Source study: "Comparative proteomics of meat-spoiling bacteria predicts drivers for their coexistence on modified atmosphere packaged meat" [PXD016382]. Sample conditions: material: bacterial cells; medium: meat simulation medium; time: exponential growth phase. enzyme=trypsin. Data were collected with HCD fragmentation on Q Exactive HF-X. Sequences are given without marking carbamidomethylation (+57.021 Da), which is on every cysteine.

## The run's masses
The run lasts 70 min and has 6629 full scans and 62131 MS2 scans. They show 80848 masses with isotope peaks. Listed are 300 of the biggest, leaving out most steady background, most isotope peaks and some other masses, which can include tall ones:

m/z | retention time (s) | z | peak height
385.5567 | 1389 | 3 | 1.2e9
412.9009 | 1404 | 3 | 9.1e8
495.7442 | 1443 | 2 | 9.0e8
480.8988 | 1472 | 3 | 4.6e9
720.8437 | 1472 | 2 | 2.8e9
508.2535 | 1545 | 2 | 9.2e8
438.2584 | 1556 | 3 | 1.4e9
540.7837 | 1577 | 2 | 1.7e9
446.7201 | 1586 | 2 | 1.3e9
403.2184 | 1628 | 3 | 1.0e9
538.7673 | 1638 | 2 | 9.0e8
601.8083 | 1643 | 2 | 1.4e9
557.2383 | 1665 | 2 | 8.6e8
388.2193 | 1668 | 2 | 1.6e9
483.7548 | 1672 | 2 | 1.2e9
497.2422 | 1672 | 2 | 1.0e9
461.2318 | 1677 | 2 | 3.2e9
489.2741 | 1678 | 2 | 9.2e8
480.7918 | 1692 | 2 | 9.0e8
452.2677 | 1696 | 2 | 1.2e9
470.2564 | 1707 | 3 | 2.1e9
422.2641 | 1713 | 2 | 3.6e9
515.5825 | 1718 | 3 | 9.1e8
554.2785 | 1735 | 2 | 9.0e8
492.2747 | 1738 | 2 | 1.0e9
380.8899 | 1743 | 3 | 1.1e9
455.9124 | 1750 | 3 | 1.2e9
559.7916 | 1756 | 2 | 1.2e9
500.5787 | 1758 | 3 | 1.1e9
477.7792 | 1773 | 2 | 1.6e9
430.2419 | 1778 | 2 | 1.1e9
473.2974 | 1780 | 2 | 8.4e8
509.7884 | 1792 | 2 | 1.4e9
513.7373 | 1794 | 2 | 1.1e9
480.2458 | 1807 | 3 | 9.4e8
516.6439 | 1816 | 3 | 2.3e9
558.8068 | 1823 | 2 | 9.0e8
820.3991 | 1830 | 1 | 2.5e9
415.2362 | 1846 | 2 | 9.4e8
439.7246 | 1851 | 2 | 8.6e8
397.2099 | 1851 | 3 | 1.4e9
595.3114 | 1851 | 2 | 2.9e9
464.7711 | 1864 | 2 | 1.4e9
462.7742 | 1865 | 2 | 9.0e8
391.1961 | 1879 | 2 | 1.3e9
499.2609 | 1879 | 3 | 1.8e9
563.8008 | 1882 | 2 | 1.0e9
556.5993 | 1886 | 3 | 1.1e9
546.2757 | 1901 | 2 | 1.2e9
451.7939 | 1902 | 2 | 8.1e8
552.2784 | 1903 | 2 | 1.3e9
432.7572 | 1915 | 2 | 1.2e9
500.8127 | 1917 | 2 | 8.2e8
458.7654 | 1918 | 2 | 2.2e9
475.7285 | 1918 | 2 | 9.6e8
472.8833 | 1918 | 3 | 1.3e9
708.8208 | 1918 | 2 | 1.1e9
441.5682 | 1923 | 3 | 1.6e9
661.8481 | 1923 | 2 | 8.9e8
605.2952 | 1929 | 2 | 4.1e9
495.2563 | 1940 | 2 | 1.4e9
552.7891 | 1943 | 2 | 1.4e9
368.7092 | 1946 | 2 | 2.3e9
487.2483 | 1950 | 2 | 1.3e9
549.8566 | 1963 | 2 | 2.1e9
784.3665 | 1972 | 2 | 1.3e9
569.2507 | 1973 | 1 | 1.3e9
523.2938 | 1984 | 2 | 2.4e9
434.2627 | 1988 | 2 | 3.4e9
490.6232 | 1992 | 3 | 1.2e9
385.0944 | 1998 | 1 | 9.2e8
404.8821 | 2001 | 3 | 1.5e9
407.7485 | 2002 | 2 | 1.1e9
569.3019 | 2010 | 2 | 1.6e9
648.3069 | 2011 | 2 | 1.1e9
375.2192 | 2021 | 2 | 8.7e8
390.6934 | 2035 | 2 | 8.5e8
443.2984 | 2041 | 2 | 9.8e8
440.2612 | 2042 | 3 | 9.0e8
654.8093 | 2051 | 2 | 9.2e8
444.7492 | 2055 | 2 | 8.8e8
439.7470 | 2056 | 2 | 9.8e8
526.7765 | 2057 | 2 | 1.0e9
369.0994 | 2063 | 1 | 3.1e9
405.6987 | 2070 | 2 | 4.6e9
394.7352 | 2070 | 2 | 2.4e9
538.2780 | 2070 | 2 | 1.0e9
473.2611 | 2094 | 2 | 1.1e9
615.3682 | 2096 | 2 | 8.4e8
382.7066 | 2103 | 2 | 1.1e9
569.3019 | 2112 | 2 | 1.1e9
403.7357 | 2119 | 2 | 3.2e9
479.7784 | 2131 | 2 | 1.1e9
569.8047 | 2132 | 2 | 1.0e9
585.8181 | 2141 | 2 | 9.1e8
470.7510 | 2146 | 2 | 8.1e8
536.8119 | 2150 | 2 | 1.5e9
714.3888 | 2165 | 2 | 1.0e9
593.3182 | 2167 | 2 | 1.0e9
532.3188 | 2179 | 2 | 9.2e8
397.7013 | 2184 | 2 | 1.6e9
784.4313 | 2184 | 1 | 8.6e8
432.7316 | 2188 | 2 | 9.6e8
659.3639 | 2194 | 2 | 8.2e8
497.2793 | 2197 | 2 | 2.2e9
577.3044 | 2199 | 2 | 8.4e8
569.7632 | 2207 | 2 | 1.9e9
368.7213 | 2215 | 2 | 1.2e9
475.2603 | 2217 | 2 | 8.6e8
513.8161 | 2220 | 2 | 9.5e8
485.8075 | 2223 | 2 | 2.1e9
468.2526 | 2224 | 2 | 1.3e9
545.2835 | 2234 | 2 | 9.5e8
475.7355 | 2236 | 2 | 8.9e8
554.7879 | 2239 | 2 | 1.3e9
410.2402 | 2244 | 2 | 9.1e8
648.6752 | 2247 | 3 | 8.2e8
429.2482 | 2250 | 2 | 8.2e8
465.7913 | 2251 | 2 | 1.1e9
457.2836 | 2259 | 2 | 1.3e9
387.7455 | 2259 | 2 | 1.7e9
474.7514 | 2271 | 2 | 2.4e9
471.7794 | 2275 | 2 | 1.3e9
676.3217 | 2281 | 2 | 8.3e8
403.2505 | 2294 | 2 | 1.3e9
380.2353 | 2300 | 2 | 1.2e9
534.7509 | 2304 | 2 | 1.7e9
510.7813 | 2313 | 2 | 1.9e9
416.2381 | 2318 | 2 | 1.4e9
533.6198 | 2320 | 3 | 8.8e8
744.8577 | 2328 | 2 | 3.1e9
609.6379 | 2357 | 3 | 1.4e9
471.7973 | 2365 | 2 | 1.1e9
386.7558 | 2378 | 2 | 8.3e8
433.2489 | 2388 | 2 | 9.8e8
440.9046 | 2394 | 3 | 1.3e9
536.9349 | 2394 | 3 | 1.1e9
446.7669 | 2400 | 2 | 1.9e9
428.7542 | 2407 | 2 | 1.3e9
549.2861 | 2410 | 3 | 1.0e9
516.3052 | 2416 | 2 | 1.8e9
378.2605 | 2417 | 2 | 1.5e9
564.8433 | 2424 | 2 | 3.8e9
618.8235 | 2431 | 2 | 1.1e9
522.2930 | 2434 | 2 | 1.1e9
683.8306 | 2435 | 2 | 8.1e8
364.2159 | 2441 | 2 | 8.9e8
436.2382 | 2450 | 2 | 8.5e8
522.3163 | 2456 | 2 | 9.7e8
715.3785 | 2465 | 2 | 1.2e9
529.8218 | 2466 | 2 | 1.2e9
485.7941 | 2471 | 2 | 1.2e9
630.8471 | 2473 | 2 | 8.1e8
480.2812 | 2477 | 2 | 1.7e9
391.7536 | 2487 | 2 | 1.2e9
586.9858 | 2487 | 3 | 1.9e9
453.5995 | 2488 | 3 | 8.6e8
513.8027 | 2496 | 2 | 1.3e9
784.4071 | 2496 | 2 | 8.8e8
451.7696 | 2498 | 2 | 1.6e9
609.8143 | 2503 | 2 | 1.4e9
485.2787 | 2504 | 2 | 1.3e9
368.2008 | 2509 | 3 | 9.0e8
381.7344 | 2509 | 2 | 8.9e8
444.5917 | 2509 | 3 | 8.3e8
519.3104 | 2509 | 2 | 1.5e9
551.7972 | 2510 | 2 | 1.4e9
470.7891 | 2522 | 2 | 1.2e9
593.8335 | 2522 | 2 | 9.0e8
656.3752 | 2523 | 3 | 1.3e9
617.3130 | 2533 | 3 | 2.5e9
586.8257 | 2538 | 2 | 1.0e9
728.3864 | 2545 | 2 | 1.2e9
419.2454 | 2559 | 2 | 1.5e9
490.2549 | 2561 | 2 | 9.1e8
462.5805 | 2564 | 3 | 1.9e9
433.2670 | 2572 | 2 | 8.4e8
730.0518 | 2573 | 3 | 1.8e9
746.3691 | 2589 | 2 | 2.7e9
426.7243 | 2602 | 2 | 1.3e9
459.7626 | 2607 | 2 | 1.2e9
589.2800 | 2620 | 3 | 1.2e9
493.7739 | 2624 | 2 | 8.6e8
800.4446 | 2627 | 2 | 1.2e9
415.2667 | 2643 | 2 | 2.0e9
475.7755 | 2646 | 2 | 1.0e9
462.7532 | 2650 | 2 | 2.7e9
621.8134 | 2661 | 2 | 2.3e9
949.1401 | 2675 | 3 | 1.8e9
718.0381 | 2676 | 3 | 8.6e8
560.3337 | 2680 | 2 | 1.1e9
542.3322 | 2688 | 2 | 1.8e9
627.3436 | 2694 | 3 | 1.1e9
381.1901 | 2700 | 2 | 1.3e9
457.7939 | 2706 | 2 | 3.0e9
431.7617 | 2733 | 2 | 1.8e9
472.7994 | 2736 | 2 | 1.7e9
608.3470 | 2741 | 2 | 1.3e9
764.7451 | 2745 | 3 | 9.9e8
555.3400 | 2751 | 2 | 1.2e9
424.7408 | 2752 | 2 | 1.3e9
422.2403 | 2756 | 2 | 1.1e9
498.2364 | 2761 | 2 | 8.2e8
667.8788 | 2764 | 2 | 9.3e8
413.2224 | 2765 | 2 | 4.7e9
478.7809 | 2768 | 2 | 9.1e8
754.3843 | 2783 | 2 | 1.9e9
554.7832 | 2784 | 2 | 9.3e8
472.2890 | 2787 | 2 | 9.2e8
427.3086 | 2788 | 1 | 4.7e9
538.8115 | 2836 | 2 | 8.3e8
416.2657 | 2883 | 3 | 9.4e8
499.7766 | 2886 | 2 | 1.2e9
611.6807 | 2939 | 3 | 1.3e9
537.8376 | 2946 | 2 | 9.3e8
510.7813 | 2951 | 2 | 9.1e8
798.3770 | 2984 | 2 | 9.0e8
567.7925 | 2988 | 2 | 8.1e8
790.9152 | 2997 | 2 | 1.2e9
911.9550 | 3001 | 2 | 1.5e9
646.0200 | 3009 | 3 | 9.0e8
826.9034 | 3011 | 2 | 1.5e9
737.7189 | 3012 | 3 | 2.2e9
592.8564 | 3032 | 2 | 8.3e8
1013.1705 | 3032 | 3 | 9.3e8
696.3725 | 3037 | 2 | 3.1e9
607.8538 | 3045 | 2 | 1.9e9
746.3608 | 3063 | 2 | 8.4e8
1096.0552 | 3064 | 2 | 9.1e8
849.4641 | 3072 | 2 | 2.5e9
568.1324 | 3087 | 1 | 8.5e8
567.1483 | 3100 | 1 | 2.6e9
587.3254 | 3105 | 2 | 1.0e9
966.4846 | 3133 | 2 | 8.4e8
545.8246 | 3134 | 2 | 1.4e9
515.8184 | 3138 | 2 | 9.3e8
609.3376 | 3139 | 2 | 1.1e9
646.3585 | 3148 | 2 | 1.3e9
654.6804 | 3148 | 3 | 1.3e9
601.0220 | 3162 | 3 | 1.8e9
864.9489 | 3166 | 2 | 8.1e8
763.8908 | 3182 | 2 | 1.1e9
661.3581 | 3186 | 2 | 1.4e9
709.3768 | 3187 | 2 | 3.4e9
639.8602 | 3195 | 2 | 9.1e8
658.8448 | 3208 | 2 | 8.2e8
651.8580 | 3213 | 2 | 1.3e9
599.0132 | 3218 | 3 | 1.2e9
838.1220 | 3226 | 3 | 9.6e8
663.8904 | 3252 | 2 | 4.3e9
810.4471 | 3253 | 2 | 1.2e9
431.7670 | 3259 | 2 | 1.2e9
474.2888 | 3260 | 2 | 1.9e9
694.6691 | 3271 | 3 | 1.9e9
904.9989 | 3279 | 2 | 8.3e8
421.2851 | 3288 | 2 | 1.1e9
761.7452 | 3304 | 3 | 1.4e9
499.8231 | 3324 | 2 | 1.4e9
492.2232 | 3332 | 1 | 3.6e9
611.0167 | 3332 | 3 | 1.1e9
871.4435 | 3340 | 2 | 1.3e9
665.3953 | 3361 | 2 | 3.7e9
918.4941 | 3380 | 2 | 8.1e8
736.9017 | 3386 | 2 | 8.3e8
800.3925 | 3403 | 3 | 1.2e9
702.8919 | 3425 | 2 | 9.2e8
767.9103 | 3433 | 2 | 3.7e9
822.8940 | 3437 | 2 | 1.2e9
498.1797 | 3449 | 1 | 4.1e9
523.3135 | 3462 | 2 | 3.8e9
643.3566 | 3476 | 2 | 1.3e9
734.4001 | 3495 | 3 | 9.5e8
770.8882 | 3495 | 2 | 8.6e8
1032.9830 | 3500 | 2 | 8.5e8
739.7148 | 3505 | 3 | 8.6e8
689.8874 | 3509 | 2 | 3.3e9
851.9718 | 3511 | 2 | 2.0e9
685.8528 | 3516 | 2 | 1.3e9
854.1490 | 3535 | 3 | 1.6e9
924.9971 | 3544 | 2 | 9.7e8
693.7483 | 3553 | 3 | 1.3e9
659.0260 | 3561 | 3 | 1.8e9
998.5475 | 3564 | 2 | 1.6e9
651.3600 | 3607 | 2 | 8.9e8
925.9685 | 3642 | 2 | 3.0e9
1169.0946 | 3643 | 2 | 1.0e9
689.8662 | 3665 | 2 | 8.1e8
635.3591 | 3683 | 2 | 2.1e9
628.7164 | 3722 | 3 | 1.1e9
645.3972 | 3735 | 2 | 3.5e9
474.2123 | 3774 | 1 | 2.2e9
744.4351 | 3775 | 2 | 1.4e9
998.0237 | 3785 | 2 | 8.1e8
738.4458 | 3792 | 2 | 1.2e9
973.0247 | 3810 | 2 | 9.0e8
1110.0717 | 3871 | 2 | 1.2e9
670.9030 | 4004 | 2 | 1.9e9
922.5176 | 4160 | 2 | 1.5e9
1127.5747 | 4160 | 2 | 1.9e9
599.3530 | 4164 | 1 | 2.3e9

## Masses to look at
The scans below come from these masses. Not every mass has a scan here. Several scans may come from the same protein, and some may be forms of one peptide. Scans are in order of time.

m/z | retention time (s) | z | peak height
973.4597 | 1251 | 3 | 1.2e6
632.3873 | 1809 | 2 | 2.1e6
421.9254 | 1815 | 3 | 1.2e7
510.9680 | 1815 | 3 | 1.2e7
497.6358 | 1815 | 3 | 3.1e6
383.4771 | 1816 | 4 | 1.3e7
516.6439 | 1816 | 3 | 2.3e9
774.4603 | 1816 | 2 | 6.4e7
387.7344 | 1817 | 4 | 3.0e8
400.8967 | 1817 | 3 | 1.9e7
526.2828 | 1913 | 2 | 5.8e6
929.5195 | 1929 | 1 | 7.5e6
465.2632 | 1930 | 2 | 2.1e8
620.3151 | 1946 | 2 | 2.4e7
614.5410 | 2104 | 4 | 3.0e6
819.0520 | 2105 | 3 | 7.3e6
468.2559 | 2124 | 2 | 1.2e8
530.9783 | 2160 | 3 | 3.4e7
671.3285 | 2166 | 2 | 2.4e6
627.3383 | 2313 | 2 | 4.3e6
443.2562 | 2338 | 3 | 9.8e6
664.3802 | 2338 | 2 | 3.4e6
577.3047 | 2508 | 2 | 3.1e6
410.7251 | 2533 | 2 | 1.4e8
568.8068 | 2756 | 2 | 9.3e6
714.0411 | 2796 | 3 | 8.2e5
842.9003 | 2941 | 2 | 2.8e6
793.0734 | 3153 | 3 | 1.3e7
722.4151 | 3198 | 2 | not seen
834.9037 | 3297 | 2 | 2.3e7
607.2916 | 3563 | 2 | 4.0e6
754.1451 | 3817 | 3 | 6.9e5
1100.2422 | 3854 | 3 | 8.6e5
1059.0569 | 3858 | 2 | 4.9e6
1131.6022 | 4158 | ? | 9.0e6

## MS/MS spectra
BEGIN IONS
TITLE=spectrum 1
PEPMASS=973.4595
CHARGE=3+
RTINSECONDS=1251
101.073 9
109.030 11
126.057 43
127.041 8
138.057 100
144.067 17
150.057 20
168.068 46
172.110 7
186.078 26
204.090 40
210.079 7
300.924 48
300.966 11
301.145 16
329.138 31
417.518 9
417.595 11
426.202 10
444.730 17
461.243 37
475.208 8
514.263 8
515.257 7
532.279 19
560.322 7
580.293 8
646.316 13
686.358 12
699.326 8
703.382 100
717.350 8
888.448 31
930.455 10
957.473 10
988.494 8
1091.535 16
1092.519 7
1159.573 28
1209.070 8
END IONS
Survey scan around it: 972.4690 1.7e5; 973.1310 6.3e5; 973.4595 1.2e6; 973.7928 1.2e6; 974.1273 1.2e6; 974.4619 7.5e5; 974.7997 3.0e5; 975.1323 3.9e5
Fragment assignments: no ion series assigned
First choice: no confident match

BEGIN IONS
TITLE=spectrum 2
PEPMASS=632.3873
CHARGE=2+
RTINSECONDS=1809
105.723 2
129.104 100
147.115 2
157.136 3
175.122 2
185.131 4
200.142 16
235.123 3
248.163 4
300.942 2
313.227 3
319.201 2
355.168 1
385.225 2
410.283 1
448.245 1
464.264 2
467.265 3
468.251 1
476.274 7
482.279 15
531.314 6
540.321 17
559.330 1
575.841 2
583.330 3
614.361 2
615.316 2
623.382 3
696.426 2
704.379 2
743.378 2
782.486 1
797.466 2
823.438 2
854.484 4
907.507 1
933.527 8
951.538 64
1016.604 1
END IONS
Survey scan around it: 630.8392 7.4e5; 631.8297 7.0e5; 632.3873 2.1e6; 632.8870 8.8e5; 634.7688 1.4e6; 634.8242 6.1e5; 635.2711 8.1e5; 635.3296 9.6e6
Fragment assignments:
147.115 → y1
248.163 → y2
385.225 → y3
482.279 → y4
583.330 → y5
797.466 → y7
854.484 → y8
951.538 → y9
476.274 → y9 2+
540.321 → y10 2+
575.841 → y11 2+
185.131 → b2
313.227 → b3
410.283 → b4
782.486 → b8
1016.604 → b10
559.330 → b11 2+
129.104 → y1-H2O
464.264 → y4-H2O
933.527 → y9-H2O
467.265 → y9-H2O 2+
531.314 → y10-H2O 2+
157.136 → a2
623.382 → precursor-H2O 2+
200.142 → int(AK)
235.123 → int(PH)
First choice: LAKPGTITPHTK
Match confidence: near certain, 99%

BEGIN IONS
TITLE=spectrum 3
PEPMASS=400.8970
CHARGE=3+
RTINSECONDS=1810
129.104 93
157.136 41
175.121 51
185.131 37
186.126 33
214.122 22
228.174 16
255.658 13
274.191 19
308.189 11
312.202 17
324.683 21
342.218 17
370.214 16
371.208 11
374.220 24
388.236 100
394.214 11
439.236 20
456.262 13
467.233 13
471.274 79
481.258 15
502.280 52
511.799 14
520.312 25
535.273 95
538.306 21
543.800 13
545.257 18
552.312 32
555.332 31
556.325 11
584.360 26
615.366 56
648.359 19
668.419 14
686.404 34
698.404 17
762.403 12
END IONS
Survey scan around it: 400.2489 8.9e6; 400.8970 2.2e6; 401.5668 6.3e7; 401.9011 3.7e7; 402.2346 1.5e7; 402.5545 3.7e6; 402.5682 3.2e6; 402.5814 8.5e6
Fragment assignments: no ion series assigned
First choice: no peptide assigned

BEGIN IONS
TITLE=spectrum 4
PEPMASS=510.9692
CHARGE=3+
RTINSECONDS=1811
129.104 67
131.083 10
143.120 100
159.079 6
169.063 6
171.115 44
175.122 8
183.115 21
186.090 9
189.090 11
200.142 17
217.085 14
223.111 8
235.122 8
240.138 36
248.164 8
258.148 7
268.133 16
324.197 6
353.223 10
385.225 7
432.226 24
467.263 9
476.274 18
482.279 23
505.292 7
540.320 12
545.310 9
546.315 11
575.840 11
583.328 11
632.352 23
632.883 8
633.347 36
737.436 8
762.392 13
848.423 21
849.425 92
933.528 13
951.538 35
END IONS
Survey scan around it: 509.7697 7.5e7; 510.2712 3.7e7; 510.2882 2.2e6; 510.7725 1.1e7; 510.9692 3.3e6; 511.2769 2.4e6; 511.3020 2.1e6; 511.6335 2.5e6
Compared with scan 2, this peptide measures about 267.13 Da heavier. Recurring here: scan 2's y2, y3, y4, y5, y9, y9 2+, y10 2+ and y11 2+.
Fragment assignments:
248.164 → y2
385.225 → y3
482.279 → y4
583.328 → y5
951.538 → y9
476.274 → y9 2+
540.320 → y10 2+
575.840 → y11 2+
737.436 → y14 2+
169.063 → b2
268.133 → b3
129.104 → y1-H2O
933.528 → y9-H2O
467.263 → y9-H2O 2+
240.138 → a3
505.292 → precursor-NH3 3+
324.197 → int(Q[Ammonia-loss]VL)
First choice: GQ[Ammonia-loss]VLAKPGTITPHTK
Match confidence: toss-up, 60%

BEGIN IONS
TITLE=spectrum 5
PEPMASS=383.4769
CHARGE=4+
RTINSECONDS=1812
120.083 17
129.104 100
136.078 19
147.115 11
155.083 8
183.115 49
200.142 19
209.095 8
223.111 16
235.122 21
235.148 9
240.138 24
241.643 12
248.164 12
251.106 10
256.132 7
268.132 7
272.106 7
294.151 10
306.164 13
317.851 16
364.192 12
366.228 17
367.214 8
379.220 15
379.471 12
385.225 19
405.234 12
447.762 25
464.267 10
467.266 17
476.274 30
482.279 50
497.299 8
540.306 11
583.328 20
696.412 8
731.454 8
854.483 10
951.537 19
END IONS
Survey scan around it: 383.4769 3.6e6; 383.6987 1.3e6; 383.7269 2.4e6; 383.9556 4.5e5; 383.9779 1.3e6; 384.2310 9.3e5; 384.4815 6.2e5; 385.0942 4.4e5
Compared with scan 2, this peptide measures about 267.12 Da heavier. Recurring here: scan 2's y1, y2, y3, y4, y5, y8, y9 and y9 2+.
Fragment assignments:
147.115 → y1
248.164 → y2
385.225 → y3
482.279 → y4
241.643 → y4 2+
583.328 → y5
696.412 → y6
854.483 → y8
951.537 → y9
476.274 → y9 2+
317.851 → y9 3+
268.132 → b3
129.104 → y1-H2O
367.214 → y3-H2O
464.267 → y4-H2O
467.266 → y9-H2O 2+
251.106 → b3-NH3
364.192 → b4-NH3
240.138 → a3
379.220 → precursor-NH3 4+
155.083 → int(PG)
200.142 → int(AK)
235.122 → int(PH)
256.132 → int(PGT)
379.471 → precursor-NH3 4+ 13C
First choice: GQ[Ammonia-loss]VLAKPGTITPHTK
Match confidence: likely, 70%

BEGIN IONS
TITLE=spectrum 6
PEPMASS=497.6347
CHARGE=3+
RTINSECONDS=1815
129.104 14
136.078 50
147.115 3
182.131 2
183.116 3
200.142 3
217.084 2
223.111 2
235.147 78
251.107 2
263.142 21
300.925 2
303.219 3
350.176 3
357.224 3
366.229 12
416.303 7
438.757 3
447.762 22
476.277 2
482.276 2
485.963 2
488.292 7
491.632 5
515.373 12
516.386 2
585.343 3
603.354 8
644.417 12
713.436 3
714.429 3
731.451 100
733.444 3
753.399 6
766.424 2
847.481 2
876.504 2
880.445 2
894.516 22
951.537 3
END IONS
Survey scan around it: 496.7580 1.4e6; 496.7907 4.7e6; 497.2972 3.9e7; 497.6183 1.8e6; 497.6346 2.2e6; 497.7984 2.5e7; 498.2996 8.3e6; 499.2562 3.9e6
Fragment assignments:
147.115 → y1
482.276 → y4
951.537 → y9
200.142 → a2
491.632 → precursor-H2O 3+
First choice: QVLAKPGTITPHTK
Match confidence: long shot, 35%

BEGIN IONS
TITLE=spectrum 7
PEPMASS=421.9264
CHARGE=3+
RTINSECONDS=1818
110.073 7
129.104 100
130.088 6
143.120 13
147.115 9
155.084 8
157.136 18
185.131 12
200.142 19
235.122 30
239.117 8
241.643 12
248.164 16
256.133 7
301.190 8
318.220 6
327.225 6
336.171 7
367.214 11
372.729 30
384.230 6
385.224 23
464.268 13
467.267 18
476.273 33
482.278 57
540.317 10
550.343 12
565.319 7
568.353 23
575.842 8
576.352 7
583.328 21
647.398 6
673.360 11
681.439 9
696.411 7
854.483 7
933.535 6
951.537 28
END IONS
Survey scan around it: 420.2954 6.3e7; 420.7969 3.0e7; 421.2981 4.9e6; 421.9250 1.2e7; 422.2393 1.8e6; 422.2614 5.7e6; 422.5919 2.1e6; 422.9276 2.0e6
Same neutral mass as scan 2, at another charge and at about the same time. Recurring here: that scan's y3, y4, y5, y8, y9, y9 2+, y10 2+ and y11 2+.
Fragment assignments:
147.115 → y1
248.164 → y2
385.224 → y3
482.278 → y4
241.643 → y4 2+
583.328 → y5
696.411 → y6
854.483 → y8
951.537 → y9
476.273 → y9 2+
540.317 → y10 2+
575.842 → y11 2+
384.230 → y11 3+
185.131 → b2
568.353 → b6
681.439 → b7
129.104 → y1-H2O
130.088 → y1-NH3
367.214 → y3-H2O
464.268 → y4-H2O
565.319 → y5-H2O
933.535 → y9-H2O
467.267 → y9-H2O 2+
550.343 → b6-H2O
157.136 → a2
155.084 → int(PG)
200.142 → int(AK)
235.122 → int(PH)
239.117 → int(HT)
256.133 → int(PGT)
336.171 → int(TPH)
110.073 → imm H
First choice: LAKPGTITPHTK
Match confidence: near certain, 99%

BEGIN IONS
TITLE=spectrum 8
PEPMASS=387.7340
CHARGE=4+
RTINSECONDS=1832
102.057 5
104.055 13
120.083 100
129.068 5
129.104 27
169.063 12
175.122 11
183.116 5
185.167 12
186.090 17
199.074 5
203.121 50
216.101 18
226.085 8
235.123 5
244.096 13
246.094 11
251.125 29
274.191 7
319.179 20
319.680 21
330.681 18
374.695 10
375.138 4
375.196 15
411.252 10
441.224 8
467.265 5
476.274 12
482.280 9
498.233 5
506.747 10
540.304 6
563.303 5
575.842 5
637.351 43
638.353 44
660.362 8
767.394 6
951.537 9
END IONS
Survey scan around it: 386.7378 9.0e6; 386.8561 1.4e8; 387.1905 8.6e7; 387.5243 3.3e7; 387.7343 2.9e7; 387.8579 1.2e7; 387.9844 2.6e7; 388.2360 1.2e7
Compared with scan 2, the neutral mass is about 284.15 Da heavier. Shared peaks include scan 2's y4, y9, y9 2+ and y11 2+.
Fragment assignments:
482.280 → y4
951.537 → y9
476.274 → y9 2+
575.842 → y11 2+
186.090 → b2
129.104 → y1-H2O
467.265 → y9-H2O 2+
169.063 → b2-NH3
First choice: GQVLAKPGTITPHTK
Match confidence: very likely, 90%

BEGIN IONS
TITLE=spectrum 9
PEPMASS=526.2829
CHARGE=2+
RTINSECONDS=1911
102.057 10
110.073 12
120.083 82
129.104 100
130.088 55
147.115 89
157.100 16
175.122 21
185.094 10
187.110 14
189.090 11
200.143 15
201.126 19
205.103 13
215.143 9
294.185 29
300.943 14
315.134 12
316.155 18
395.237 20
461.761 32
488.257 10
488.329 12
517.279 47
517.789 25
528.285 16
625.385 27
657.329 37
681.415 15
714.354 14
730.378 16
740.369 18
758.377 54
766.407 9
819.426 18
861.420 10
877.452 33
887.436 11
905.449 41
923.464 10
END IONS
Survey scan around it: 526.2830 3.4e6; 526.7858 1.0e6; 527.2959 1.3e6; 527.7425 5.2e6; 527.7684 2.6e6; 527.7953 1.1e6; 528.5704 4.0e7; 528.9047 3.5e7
Fragment assignments:
147.115 → y1
294.185 → y2
395.237 → y3
766.407 → y6
461.761 → y7 2+
528.285 → b4
657.329 → b5
758.377 → b6
905.449 → b7
129.104 → y1-H2O
130.088 → y1-NH3
740.369 → b6-H2O
887.436 → b7-H2O
102.057 → a1
877.452 → a7
517.279 → precursor-H2O 2+
120.083 → imm F
First choice: ERIEETFK
Match confidence: near certain, 99%

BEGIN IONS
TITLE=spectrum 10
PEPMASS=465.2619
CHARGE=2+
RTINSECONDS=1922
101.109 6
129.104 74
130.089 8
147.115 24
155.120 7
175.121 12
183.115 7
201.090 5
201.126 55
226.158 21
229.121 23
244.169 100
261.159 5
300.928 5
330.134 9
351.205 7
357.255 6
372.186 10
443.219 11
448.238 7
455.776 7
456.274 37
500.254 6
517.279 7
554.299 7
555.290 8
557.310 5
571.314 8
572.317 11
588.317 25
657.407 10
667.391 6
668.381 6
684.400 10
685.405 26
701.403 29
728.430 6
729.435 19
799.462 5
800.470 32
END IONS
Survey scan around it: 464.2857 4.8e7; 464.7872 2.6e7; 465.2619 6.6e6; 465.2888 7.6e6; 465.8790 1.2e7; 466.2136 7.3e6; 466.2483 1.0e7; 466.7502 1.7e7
Fragment assignments:
147.115 → y1
261.159 → y2
517.279 → y4
588.317 → y5
701.403 → y6
351.205 → y6 2+
229.121 → b2
129.104 → y1-H2O
130.089 → y1-NH3
500.254 → y4-NH3
201.126 → a2
101.109 → imm K
First choice: DLLAQQNK
Match confidence: near certain, 99%

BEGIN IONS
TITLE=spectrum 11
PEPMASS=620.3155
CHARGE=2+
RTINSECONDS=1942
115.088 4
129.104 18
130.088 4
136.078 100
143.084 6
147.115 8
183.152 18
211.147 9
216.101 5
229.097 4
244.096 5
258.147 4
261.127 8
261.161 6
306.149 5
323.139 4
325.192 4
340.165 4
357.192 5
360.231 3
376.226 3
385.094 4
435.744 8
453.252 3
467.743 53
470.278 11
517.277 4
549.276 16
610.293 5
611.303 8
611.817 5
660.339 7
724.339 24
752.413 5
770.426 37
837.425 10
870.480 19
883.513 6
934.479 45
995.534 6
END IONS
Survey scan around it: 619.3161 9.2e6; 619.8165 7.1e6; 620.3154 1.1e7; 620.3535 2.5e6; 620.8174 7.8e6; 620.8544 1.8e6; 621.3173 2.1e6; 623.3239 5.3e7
Fragment assignments:
147.115 → y1
610.293 → y6
724.339 → y7
837.425 → y8
934.479 → y9
467.743 → y9 2+
549.276 → y10 2+
143.084 → b2
306.149 → b3
129.104 → y1-H2O
130.088 → y1-NH3
660.339 → y7-CH4SO
870.480 → y9-CH4SO
435.744 → y9-CH4SO 2+
517.277 → y10-CH4SO 2+
115.088 → a2
611.303 → precursor-H2O 2+
183.152 → int(PI-CO)
211.147 → int(PI)
261.127 → int(YP)
325.192 → int(PIN)
136.078 → imm Y
First choice: AAYPINAM[Oxidation]GTSK
Match confidence: near certain, 99%
Another precursor seems to contribute: NNKIPQLQER (2+), giving b2 229.097, b3 357.192, b4 470.278, y6 770.426, y7 883.513

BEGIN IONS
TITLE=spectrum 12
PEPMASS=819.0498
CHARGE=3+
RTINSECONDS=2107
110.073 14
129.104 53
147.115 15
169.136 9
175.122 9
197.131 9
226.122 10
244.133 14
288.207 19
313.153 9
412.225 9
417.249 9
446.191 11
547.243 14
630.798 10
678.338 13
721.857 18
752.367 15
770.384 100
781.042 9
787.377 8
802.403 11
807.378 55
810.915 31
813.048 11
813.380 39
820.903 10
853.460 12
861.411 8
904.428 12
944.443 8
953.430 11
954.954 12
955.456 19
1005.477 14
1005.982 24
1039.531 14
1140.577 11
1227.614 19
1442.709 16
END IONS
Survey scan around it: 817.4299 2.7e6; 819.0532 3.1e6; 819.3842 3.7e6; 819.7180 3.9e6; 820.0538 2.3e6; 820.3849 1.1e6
Fragment assignments:
147.115 → y1
807.378 → y7
944.443 → y8
630.798 → y11 2+
787.377 → y14 2+
904.428 → y16 2+
954.954 → y17 2+
1005.477 → y18 2+
446.191 → b4
547.243 → b5
953.430 → b9
129.104 → y1-H2O
813.048 → precursor-H2O 3+
813.380 → precursor-NH3 3+
110.073 → imm H
955.456 → y17 2+ 13C
1005.982 → y18 2+ 13C
First choice: DSDKTTSFAIETNTHPCTSSQK
Match confidence: very likely, 90%

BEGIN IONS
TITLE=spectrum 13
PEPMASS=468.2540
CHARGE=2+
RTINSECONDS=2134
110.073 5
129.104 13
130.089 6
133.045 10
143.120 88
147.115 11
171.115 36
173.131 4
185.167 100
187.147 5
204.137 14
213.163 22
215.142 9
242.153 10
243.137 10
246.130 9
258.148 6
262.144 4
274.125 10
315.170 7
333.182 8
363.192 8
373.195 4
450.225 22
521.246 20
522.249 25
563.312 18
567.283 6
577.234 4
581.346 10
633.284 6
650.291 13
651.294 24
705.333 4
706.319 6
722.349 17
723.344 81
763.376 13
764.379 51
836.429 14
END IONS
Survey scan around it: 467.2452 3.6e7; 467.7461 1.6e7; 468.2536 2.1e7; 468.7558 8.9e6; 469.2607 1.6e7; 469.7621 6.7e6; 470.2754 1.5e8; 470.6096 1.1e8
Fragment assignments:
147.115 → y1
262.144 → y2
363.192 → y3
450.225 → y4
563.312 → y5
723.344 → y6
836.429 → y7
213.163 → b2
373.195 → b3
129.104 → y1-H2O
130.089 → y1-NH3
705.333 → y6-H2O
706.319 → y6-NH3
185.167 → a2
246.130 → int(IC-CO)
274.125 → int(IC)
133.045 → imm C(cam)
First choice: VICLSTDK
Match confidence: near certain, 99%
Another precursor seems to contribute: AVLEGMEGK (2+), giving b2 171.115, y2 204.137, y3 333.182, y5 521.246, y6 650.291, y7 763.376

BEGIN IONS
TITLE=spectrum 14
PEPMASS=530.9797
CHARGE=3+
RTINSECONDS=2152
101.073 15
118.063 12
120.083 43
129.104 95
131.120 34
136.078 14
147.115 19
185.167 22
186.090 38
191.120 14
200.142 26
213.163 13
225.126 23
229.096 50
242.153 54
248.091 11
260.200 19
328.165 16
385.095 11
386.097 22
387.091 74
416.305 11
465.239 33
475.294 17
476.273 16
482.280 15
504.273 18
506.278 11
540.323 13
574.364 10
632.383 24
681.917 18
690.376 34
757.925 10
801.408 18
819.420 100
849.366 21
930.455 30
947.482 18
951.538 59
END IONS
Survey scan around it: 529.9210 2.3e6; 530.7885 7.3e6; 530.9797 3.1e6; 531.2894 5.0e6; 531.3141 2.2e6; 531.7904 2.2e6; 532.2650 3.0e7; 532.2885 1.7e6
Fragment assignments:
147.115 → y1
482.280 → y4
951.538 → y9
476.273 → y9 2+
540.323 → y10 2+
632.383 → y12 2+
681.917 → y13 2+
229.096 → b2
328.165 → b3
129.104 → y1-H2O
101.073 → imm Q
First choice: [Carbamyl]-GQVLAKPGTITPHTK
Match confidence: long shot, 35%

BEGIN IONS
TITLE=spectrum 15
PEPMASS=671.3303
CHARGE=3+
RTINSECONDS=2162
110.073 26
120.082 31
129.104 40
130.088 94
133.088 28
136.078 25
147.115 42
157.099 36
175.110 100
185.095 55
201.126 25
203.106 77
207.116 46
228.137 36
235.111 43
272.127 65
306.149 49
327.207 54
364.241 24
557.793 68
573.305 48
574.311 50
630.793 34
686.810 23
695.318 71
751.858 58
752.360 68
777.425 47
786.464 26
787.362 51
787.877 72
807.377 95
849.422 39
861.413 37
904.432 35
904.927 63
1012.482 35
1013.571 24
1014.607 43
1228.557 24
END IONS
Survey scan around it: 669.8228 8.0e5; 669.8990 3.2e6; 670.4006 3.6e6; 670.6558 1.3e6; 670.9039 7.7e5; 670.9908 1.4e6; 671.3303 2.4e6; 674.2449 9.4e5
Fragment assignments:
147.115 → y1
807.377 → y7
630.793 → y11 2+
695.318 → y12 2+
751.858 → y13 2+
904.432 → y16 2+
203.106 → b2
129.104 → y1-H2O
130.088 → y1-NH3
686.810 → y12-NH3 2+
185.095 → b2-H2O
272.127 → b3-H2O
175.110 → a2
207.116 → int(SF-CO)
235.111 → int(SF)
306.149 → int(SFA)
110.073 → imm H
120.082 → imm F
752.360 → y13 2+ 13C
904.927 → y16 2+ 13C
First choice: TTSFAIETNTHPCTSSQK via the M+2 peak
Match confidence: very likely, 90%

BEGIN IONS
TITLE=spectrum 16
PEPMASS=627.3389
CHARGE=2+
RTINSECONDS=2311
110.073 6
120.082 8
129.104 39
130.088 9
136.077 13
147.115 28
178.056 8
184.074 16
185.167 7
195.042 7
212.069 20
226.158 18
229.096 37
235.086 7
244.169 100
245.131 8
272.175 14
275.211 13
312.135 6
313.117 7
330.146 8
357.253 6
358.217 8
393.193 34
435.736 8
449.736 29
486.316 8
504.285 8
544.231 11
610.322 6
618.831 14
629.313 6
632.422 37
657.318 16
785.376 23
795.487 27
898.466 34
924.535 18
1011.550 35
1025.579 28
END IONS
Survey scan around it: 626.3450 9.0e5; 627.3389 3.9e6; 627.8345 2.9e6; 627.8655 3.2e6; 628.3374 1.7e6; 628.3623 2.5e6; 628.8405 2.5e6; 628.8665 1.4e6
Fragment assignments:
147.115 → y1
275.211 → y2
632.422 → y5
795.487 → y6
924.535 → y7
1025.579 → y8
229.096 → b2
330.146 → b3
129.104 → y1-H2O
130.088 → y1-NH3
504.285 → y8-H2O 2+
212.069 → b2-NH3
312.135 → b3-H2O
313.117 → b3-NH3
618.831 → precursor-NH3 2+
358.217 → int(PFL)
486.316 → int(PFLK)
120.082 → imm F
136.077 → imm Y
First choice: NNTEYPFLKK
Match confidence: near certain, 99%

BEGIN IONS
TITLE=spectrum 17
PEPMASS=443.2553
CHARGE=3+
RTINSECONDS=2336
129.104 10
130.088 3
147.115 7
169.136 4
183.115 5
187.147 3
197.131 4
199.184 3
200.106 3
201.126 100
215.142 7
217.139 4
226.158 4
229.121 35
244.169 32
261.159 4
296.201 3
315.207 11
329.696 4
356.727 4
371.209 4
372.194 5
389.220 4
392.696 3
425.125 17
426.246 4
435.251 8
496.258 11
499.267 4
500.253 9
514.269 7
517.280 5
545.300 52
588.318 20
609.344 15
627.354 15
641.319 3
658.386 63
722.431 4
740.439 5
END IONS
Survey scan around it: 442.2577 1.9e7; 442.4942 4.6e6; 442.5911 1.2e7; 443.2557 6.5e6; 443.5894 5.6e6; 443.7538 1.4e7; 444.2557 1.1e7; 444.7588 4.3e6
Against scan 10, this peptide measures about 398.23 Da heavier. Recurring here: that scan's y1, y2, y4 and y5. Shifted by that mass: that scan's b2 to 627.354 (b5 here).
Fragment assignments:
147.115 → y1
261.159 → y2
389.220 → y3
517.280 → y4
588.318 → y5
514.269 → b4
627.354 → b5
740.439 → b6
129.104 → y1-H2O
130.088 → y1-NH3
371.209 → y3-H2O
372.194 → y3-NH3
499.267 → y4-H2O
500.253 → y4-NH3
496.258 → b4-H2O
609.344 → b5-H2O
722.431 → b6-H2O
215.142 → a2
First choice: EIRDLLAQQNK
Match confidence: near certain, 99%

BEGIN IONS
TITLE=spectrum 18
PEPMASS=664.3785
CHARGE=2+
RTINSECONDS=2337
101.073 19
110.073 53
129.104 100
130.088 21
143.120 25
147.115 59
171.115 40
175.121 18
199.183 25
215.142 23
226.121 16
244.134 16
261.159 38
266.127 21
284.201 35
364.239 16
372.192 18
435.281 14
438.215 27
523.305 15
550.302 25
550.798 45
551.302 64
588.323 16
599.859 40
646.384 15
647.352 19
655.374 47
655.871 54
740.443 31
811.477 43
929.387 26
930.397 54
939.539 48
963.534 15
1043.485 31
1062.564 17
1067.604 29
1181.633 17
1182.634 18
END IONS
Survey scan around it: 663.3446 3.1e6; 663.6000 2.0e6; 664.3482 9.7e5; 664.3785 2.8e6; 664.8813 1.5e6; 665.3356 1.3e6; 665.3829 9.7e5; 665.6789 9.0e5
Same neutral mass as scan 17, in a different charge state and at about the same time. Shared peaks include that scan's b6, y1, y2 and y5.
Fragment assignments:
147.115 → y1
261.159 → y2
588.323 → y5
599.859 → y10 2+
740.443 → b6
811.477 → b7
939.539 → b8
1067.604 → b9
1181.633 → b10
129.104 → y1-H2O
130.088 → y1-NH3
244.134 → y2-NH3
372.192 → y3-NH3
215.142 → a2
655.374 → precursor-H2O 2+
655.871 → precursor-NH3 2+
101.073 → imm Q
1182.634 → b10 13C
First choice: EIRDLLAQQNK
Match confidence: near certain, 98%

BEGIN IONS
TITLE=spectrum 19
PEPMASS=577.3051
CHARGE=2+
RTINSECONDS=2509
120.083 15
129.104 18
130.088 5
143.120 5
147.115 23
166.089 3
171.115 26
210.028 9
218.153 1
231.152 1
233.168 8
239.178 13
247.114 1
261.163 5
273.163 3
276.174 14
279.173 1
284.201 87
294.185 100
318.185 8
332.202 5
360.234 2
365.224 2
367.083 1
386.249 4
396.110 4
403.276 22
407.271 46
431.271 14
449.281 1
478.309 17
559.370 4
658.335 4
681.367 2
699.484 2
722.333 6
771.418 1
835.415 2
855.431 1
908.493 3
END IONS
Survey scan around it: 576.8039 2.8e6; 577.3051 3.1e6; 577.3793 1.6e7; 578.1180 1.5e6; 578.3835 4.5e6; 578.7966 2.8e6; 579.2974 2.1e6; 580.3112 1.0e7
Fragment assignments:
722.333 → y7
835.415 → y8
171.115 → b2
318.185 → b3
431.271 → b4
658.335 → y7-CH4SO
771.418 → y8-CH4SO
143.120 → a2
403.276 → a4
120.083 → imm F
First choice: IGFIGTGNM[Oxidation]AR via the M+1 peak
Match confidence: long shot, 30%

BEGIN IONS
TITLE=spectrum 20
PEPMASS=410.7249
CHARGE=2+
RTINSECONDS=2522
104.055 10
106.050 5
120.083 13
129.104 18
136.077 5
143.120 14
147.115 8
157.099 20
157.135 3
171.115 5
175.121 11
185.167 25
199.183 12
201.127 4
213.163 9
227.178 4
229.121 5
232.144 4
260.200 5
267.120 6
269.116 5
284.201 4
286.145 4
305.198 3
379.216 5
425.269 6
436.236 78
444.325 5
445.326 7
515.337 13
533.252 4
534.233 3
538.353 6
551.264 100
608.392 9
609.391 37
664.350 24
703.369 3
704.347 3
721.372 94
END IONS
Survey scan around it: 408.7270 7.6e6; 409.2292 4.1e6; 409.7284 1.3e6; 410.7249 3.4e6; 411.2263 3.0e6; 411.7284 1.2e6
Fragment assignments: no ion series assigned
First choice: unidentified

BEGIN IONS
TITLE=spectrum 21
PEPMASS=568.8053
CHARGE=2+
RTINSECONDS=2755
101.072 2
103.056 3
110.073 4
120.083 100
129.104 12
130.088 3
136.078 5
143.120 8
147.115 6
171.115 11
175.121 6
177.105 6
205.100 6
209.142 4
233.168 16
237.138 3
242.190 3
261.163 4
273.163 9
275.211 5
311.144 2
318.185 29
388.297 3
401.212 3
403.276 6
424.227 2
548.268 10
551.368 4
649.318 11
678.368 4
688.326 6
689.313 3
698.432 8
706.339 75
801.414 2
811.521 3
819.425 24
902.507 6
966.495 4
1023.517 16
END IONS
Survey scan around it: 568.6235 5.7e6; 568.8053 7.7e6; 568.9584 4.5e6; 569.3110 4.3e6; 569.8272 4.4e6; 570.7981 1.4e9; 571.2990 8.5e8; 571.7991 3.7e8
Fragment assignments:
175.121 → y1
548.268 → y5
649.318 → y6
706.339 → y7
819.425 → y8
966.495 → y9
1023.517 → y10
171.115 → b2
318.185 → b3
688.326 → y7-H2O
689.313 → y7-NH3
801.414 → y8-H2O
401.212 → y8-H2O 2+
143.120 → a2
177.105 → int(GF-CO)
205.100 → int(GF)
233.168 → int(FI-CO)
261.163 → int(FI)
120.083 → imm F
First choice: IGFIGTGNMAR
Match confidence: near certain, 99%

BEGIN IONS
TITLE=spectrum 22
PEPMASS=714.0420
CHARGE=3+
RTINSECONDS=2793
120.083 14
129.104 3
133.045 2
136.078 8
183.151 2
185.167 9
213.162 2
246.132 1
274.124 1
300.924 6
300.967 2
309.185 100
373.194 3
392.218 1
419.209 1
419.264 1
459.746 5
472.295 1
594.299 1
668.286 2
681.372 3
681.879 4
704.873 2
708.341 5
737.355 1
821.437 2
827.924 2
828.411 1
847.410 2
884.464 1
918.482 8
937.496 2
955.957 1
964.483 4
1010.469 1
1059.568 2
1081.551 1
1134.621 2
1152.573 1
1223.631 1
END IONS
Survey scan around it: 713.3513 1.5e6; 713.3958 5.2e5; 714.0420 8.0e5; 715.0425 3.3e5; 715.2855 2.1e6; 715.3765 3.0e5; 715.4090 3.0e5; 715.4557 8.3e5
Fragment assignments:
392.218 → y4
594.299 → y6
708.341 → y7
821.437 → y8
918.482 → y9
459.746 → y9 2+
1081.551 → y10
1152.573 → y11
1223.631 → y12
827.924 → y16 2+
884.464 → y17 2+
964.483 → y18 2+
213.162 → b2
373.194 → b3
1059.568 → b10
129.104 → y1-H2O
955.957 → y18-NH3 2+
185.167 → a2
133.045 → imm C(cam)
136.078 → imm Y
First choice: VICLSTDKAAYPINAMGTSK
Match confidence: near certain, 99%

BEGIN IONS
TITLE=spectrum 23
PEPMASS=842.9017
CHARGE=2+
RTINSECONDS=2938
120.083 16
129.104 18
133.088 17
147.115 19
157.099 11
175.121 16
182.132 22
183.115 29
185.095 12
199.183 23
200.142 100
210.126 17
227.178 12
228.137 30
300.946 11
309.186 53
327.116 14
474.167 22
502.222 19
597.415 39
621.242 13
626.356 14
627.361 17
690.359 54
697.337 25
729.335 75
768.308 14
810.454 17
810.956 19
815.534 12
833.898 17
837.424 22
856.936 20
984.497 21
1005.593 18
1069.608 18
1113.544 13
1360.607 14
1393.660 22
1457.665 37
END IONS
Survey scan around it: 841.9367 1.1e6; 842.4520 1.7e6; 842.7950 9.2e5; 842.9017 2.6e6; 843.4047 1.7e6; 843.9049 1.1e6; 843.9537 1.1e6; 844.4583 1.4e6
Fragment assignments:
147.115 → y1
690.359 → y6
837.424 → y7
984.497 → y8
1113.544 → y9
1360.607 → y11
1457.665 → y12
729.335 → y12 2+
228.137 → b2
129.104 → y1-H2O
626.356 → y6-CH4SO
1393.660 → y12-CH4SO
697.337 → y12-CH4SO 2+
210.126 → b2-H2O
200.142 → a2
833.898 → precursor-H2O 2+
157.099 → int(PS-CO)
185.095 → int(PS)
621.242 → int(PSCEF)
768.308 → int(PSCEFF)
120.083 → imm F
First choice: QVPSCEFFPM[Oxidation]EAVK
Match confidence: near certain, 99%

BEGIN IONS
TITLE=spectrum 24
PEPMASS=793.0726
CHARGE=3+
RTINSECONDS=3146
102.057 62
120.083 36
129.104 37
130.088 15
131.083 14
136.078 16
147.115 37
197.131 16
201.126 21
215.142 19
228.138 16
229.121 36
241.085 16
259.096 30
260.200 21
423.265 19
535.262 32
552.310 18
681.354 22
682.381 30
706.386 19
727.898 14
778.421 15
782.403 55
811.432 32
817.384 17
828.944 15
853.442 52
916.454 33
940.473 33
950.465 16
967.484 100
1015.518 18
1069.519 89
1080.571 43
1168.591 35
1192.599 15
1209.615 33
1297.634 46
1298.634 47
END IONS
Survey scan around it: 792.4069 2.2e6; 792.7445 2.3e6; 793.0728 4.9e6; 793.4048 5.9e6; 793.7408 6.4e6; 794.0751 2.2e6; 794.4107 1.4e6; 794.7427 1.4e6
Fragment assignments:
147.115 → y1
260.200 → y2
423.265 → y3
552.310 → y4
681.354 → y5
782.403 → y6
853.442 → y7
967.484 → y8
1080.571 → y9
1209.615 → y10
682.381 → b6
811.432 → b7
940.473 → b8
1069.519 → b9
535.262 → b9 2+
1168.591 → b10
1297.634 → b11
129.104 → y1-H2O
130.088 → y1-NH3
950.465 → y8-NH3
1192.599 → y10-NH3
197.131 → int(PV)
201.126 → int(VE-CO)
228.138 → int(IN)
229.121 → int(VE)
241.085 → int(EE-H2O)
259.096 → int(EE)
102.057 → imm E
136.078 → imm Y
1298.634 → b11 13C
First choice: KPVEEVEEEVEINATEEYLK
Match confidence: near certain, 99%

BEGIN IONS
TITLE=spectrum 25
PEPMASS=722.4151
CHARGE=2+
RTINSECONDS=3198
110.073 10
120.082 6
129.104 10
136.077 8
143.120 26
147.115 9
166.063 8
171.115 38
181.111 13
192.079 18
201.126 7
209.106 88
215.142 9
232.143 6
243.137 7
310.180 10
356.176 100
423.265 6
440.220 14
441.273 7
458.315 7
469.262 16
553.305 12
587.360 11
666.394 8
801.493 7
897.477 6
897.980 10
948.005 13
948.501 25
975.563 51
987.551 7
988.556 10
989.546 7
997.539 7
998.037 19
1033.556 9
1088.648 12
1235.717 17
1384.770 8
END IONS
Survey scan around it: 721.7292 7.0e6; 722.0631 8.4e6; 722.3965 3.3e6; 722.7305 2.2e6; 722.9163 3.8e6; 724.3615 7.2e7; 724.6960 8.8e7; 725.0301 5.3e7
Fragment assignments:
147.115 → y1
310.180 → y2
423.265 → y3
975.563 → y8
1088.648 → y9
1235.717 → y10
209.106 → b2
356.176 → b3
469.262 → b4
129.104 → y1-H2O
181.111 → a2
440.220 → int(PIND)
553.305 → int(PINDI)
666.394 → int(PINDIL)
110.073 → imm H
120.082 → imm F
136.077 → imm Y
First choice: AHFIPINDILYK
Match confidence: near certain, 99%

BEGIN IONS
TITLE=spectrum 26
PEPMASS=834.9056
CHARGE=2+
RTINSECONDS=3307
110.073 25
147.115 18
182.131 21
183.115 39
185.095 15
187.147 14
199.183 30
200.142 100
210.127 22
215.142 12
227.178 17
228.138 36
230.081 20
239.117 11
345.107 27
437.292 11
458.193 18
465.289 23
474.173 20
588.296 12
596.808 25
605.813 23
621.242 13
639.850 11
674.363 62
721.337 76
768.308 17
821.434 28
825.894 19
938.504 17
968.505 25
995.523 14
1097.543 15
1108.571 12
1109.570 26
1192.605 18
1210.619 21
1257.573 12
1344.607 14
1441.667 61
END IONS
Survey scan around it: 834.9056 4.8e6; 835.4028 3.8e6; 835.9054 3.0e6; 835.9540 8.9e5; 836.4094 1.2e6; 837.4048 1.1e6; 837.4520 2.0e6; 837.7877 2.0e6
Compared with scan 23, this peptide measures about 15.99 Da lighter. Shared peaks include that scan's b2 and y1. Shifted by that mass: that scan's y6 to 674.363, y7 to 821.434, y8 to 968.505, y9 to 1097.543, y11 to 1344.607.
Fragment assignments:
147.115 → y1
674.363 → y6
821.434 → y7
968.505 → y8
1097.543 → y9
1257.573 → y10
1344.607 → y11
1441.667 → y12
721.337 → y12 2+
228.138 → b2
210.127 → b2-H2O
200.142 → a2
825.894 → precursor-H2O 2+
185.095 → int(PS)
474.173 → int(PSCE)
621.242 → int(PSCEF)
768.308 → int(PSCEFF)
First choice: QVPSCEFFPMEAVK
Match confidence: near certain, 99%

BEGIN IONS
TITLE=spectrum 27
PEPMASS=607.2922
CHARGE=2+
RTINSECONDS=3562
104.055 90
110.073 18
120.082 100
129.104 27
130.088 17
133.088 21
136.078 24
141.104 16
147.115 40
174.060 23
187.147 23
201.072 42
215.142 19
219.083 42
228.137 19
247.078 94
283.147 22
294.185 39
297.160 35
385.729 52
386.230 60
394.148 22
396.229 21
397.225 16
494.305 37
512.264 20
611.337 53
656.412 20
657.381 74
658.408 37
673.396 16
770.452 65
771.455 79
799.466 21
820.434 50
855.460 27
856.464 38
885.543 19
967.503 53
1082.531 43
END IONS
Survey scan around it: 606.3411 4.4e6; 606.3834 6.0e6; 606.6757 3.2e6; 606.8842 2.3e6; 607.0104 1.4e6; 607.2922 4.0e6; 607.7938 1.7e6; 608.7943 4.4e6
Fragment assignments:
147.115 → y1
294.185 → y2
494.305 → y4
820.434 → y6
967.503 → y7
1082.531 → y8
247.078 → b2
394.148 → b3
129.104 → y1-H2O
130.088 → y1-NH3
219.083 → a2
104.055 → imm M
120.082 → imm F
136.078 → imm Y
First choice: MDFYYSLFK
Match confidence: near certain, 99%

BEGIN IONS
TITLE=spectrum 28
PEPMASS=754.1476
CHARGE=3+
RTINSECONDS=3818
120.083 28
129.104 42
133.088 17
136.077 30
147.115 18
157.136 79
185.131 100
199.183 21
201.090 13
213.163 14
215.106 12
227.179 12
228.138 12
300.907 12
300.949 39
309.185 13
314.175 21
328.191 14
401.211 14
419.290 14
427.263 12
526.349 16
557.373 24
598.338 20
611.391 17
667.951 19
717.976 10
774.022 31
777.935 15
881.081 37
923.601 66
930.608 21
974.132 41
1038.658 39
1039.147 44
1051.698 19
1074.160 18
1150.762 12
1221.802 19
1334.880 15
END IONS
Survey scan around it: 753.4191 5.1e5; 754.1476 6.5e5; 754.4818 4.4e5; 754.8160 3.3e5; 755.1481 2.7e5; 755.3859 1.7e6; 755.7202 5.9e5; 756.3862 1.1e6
Fragment assignments:
147.115 → y1
557.373 → y5
923.601 → y9
1051.698 → y10
526.349 → y10 2+
1150.762 → y11
1221.802 → y12
611.391 → y12 2+
1334.880 → y13
667.951 → y13 2+
774.022 → y15 2+
881.081 → y17 2+
930.608 → y18 2+
974.132 → y19 2+
1038.658 → y20 2+
1074.160 → y21 2+
185.131 → b2
314.175 → b3
401.211 → b4
129.104 → y1-H2O
157.136 → a2
201.090 → int(AE)
213.163 → int(VL)
215.106 → int(VD)
328.191 → int(DVL)
427.263 → int(VDVL)
First choice: LAESVDVLVLAVKPGVIPTVLK
Match confidence: near certain, 99%

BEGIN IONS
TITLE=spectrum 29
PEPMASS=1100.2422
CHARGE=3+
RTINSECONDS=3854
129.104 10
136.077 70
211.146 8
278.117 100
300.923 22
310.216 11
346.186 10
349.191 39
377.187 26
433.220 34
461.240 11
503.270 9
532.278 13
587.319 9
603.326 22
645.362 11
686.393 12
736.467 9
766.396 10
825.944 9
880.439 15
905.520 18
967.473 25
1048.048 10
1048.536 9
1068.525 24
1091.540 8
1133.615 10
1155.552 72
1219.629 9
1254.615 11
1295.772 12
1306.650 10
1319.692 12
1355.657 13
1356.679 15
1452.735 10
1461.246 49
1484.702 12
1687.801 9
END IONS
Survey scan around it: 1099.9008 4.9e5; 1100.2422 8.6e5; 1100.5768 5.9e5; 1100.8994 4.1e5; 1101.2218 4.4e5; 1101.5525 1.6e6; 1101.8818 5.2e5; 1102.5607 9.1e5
Fragment assignments:
346.186 → y3
433.220 → y4
603.326 → y6
766.396 → y7
880.439 → y8
967.473 → y9
1068.525 → y10
1155.552 → y11
1254.615 → y12
1355.657 → y13
1484.702 → y14
1306.650 → y24 2+
1461.246 → y27 2+
278.117 → b3
377.187 → b4
587.319 → b6
686.393 → b7
1452.735 → y27-NH3 2+
349.191 → a4
211.146 → int(PL)
310.216 → int(VPL)
136.077 → imm Y
First choice: GGYVPLVAELLESKDEIETVSTSNYGISGNR via the M+1 peak
Match confidence: near certain, 99%

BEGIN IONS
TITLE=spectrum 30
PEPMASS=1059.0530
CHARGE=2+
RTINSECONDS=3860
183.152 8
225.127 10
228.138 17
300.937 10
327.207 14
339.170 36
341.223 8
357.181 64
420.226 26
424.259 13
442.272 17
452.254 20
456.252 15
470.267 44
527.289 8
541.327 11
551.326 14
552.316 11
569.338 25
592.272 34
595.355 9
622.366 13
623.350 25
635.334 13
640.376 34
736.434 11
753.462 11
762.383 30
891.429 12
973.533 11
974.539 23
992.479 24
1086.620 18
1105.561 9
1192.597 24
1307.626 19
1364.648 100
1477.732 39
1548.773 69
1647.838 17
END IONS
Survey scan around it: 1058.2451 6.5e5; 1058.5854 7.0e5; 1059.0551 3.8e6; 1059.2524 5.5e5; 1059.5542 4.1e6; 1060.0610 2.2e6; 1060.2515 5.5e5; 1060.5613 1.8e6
Fragment assignments:
420.226 → y4
592.272 → y6
762.383 → y8
891.429 → y9
992.479 → y10
1105.561 → y11
1192.597 → y12
1307.626 → y13
1364.648 → y14
1477.732 → y15
1548.773 → y16
1647.838 → y17
357.181 → b3
470.267 → b4
569.338 → b5
640.376 → b6
753.462 → b7
225.127 → b2-H2O
339.170 → b3-H2O
452.254 → b4-H2O
551.326 → b5-H2O
552.316 → b5-NH3
622.366 → b6-H2O
623.350 → b6-NH3
736.434 → b7-NH3
442.272 → a4
228.138 → int(LN)
327.207 → int(NLV)
341.223 → int(LNL)
First choice: ELNLVAIGDSLTEGIGDSTGR
Match confidence: near certain, 99%

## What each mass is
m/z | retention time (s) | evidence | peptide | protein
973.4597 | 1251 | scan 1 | not assigned | -
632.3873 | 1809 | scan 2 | LAKPGTITPHTK | tuf
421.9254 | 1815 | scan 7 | LAKPGTITPHTK | tuf
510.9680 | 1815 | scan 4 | GQ[Ammonia-loss]VLAKPGTITPHTK (uncertain) | tuf, if the peptide is right
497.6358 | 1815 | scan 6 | QVLAKPGTITPHTK (only a guess) | tuf, if the peptide is right
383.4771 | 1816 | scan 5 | GQ[Ammonia-loss]VLAKPGTITPHTK (uncertain) | tuf, if the peptide is right
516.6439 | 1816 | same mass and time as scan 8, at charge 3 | GQVLAKPGTITPHTK | tuf
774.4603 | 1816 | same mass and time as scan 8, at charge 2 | GQVLAKPGTITPHTK | tuf
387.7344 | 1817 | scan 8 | GQVLAKPGTITPHTK | tuf
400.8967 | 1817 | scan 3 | not assigned | -
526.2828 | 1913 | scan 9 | ERIEETFK | SGNH/GDSL hydrolase family protein (A0AAW9K405)
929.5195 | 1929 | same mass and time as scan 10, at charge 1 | DLLAQQNK | mscL
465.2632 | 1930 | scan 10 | DLLAQQNK | mscL
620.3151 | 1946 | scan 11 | AAYPINAM[Oxidation]GTSK | UDP-glucose 4-epimerase (A0AAW9JPQ5)
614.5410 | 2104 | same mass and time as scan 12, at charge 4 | DSDKTTSFAIETNTHPCTSSQK | proC
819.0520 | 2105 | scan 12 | DSDKTTSFAIETNTHPCTSSQK | proC
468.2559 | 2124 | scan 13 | VICLSTDK | UDP-glucose 4-epimerase (A0AAW9JPQ5)
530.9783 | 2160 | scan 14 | [Carbamyl]-GQVLAKPGTITPHTK (only a guess) | tuf, if the peptide is right
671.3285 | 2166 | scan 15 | TTSFAIETNTHPCTSSQK via the M+2 peak | proC
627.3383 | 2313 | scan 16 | NNTEYPFLKK | Aromatic acid exporter family protein (A0AAW9K2D0)
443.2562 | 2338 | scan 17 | EIRDLLAQQNK | mscL
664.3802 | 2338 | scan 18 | EIRDLLAQQNK | mscL
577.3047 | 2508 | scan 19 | IGFIGTGNM[Oxidation]AR via the M+1 peak (only a guess) | proC, if the peptide is right
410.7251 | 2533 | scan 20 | not assigned | -
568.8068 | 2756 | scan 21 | IGFIGTGNMAR | proC
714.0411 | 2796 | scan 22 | VICLSTDKAAYPINAMGTSK | UDP-glucose 4-epimerase (A0AAW9JPQ5)
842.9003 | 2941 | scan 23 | QVPSCEFFPM[Oxidation]EAVK | UDP-glucose 4-epimerase (A0AAW9JPQ5)
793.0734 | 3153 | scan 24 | KPVEEVEEEVEINATEEYLK | mscL
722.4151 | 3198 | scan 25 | AHFIPINDILYK | SGNH/GDSL hydrolase family protein (A0AAW9K405)
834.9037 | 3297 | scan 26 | QVPSCEFFPMEAVK | UDP-glucose 4-epimerase (A0AAW9JPQ5)
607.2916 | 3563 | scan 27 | MDFYYSLFK | Aromatic acid exporter family protein (A0AAW9K2D0)
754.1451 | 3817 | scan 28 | LAESVDVLVLAVKPGVIPTVLK | proC
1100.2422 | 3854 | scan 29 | GGYVPLVAELLESKDEIETVSTSNYGISGNR via the M+1 peak | SGNH/GDSL hydrolase family protein (A0AAW9K405)
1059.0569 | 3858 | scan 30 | ELNLVAIGDSLTEGIGDSTGR | SGNH/GDSL hydrolase family protein (A0AAW9K405)
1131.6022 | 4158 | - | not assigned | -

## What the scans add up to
- Scans 2, 7 and 8: 2 peptides of Elongation factor Tu (tuf, D1MX06). These scans cover residues 179-193 of its 258 residues. Scans 4, 5, 6 and 14 may belong here too.
- Scans 9, 25, 29 and 30: 4 peptides of SGNH/GDSL hydrolase family protein (RAK27_17810, A0AAW9K405). These scans cover residues 54-105, 163-170 and 221-232 of its 295 residues.
- Scans 10, 17, 18 and 24: 3 peptides of Large-conductance mechanosensitive channel (mscL, A0AAW9K6S6). These scans cover residues 99-129 of its 131 residues.
- Scans 11, 13, 22, 23 and 26: 4 peptides of UDP-glucose 4-epimerase (RAK27_08190, A0AAW9JPQ5). These scans cover residues 85-98 and 119-138 of its 339 residues.
- Scans 12, 15, 21 and 28: 4 peptides of Pyrroline-5-carboxylate reductase (proC, A0AAW9K0K0). These scans cover residues 3-13 and 36-79 of its 270 residues. Scan 19 may belong here too.
- Scans 16 and 27: 2 peptides of Aromatic acid exporter family protein (RAK27_08065, A0AAW9K2D0). These scans cover residues 172-181 and 193-201 of its 363 residues.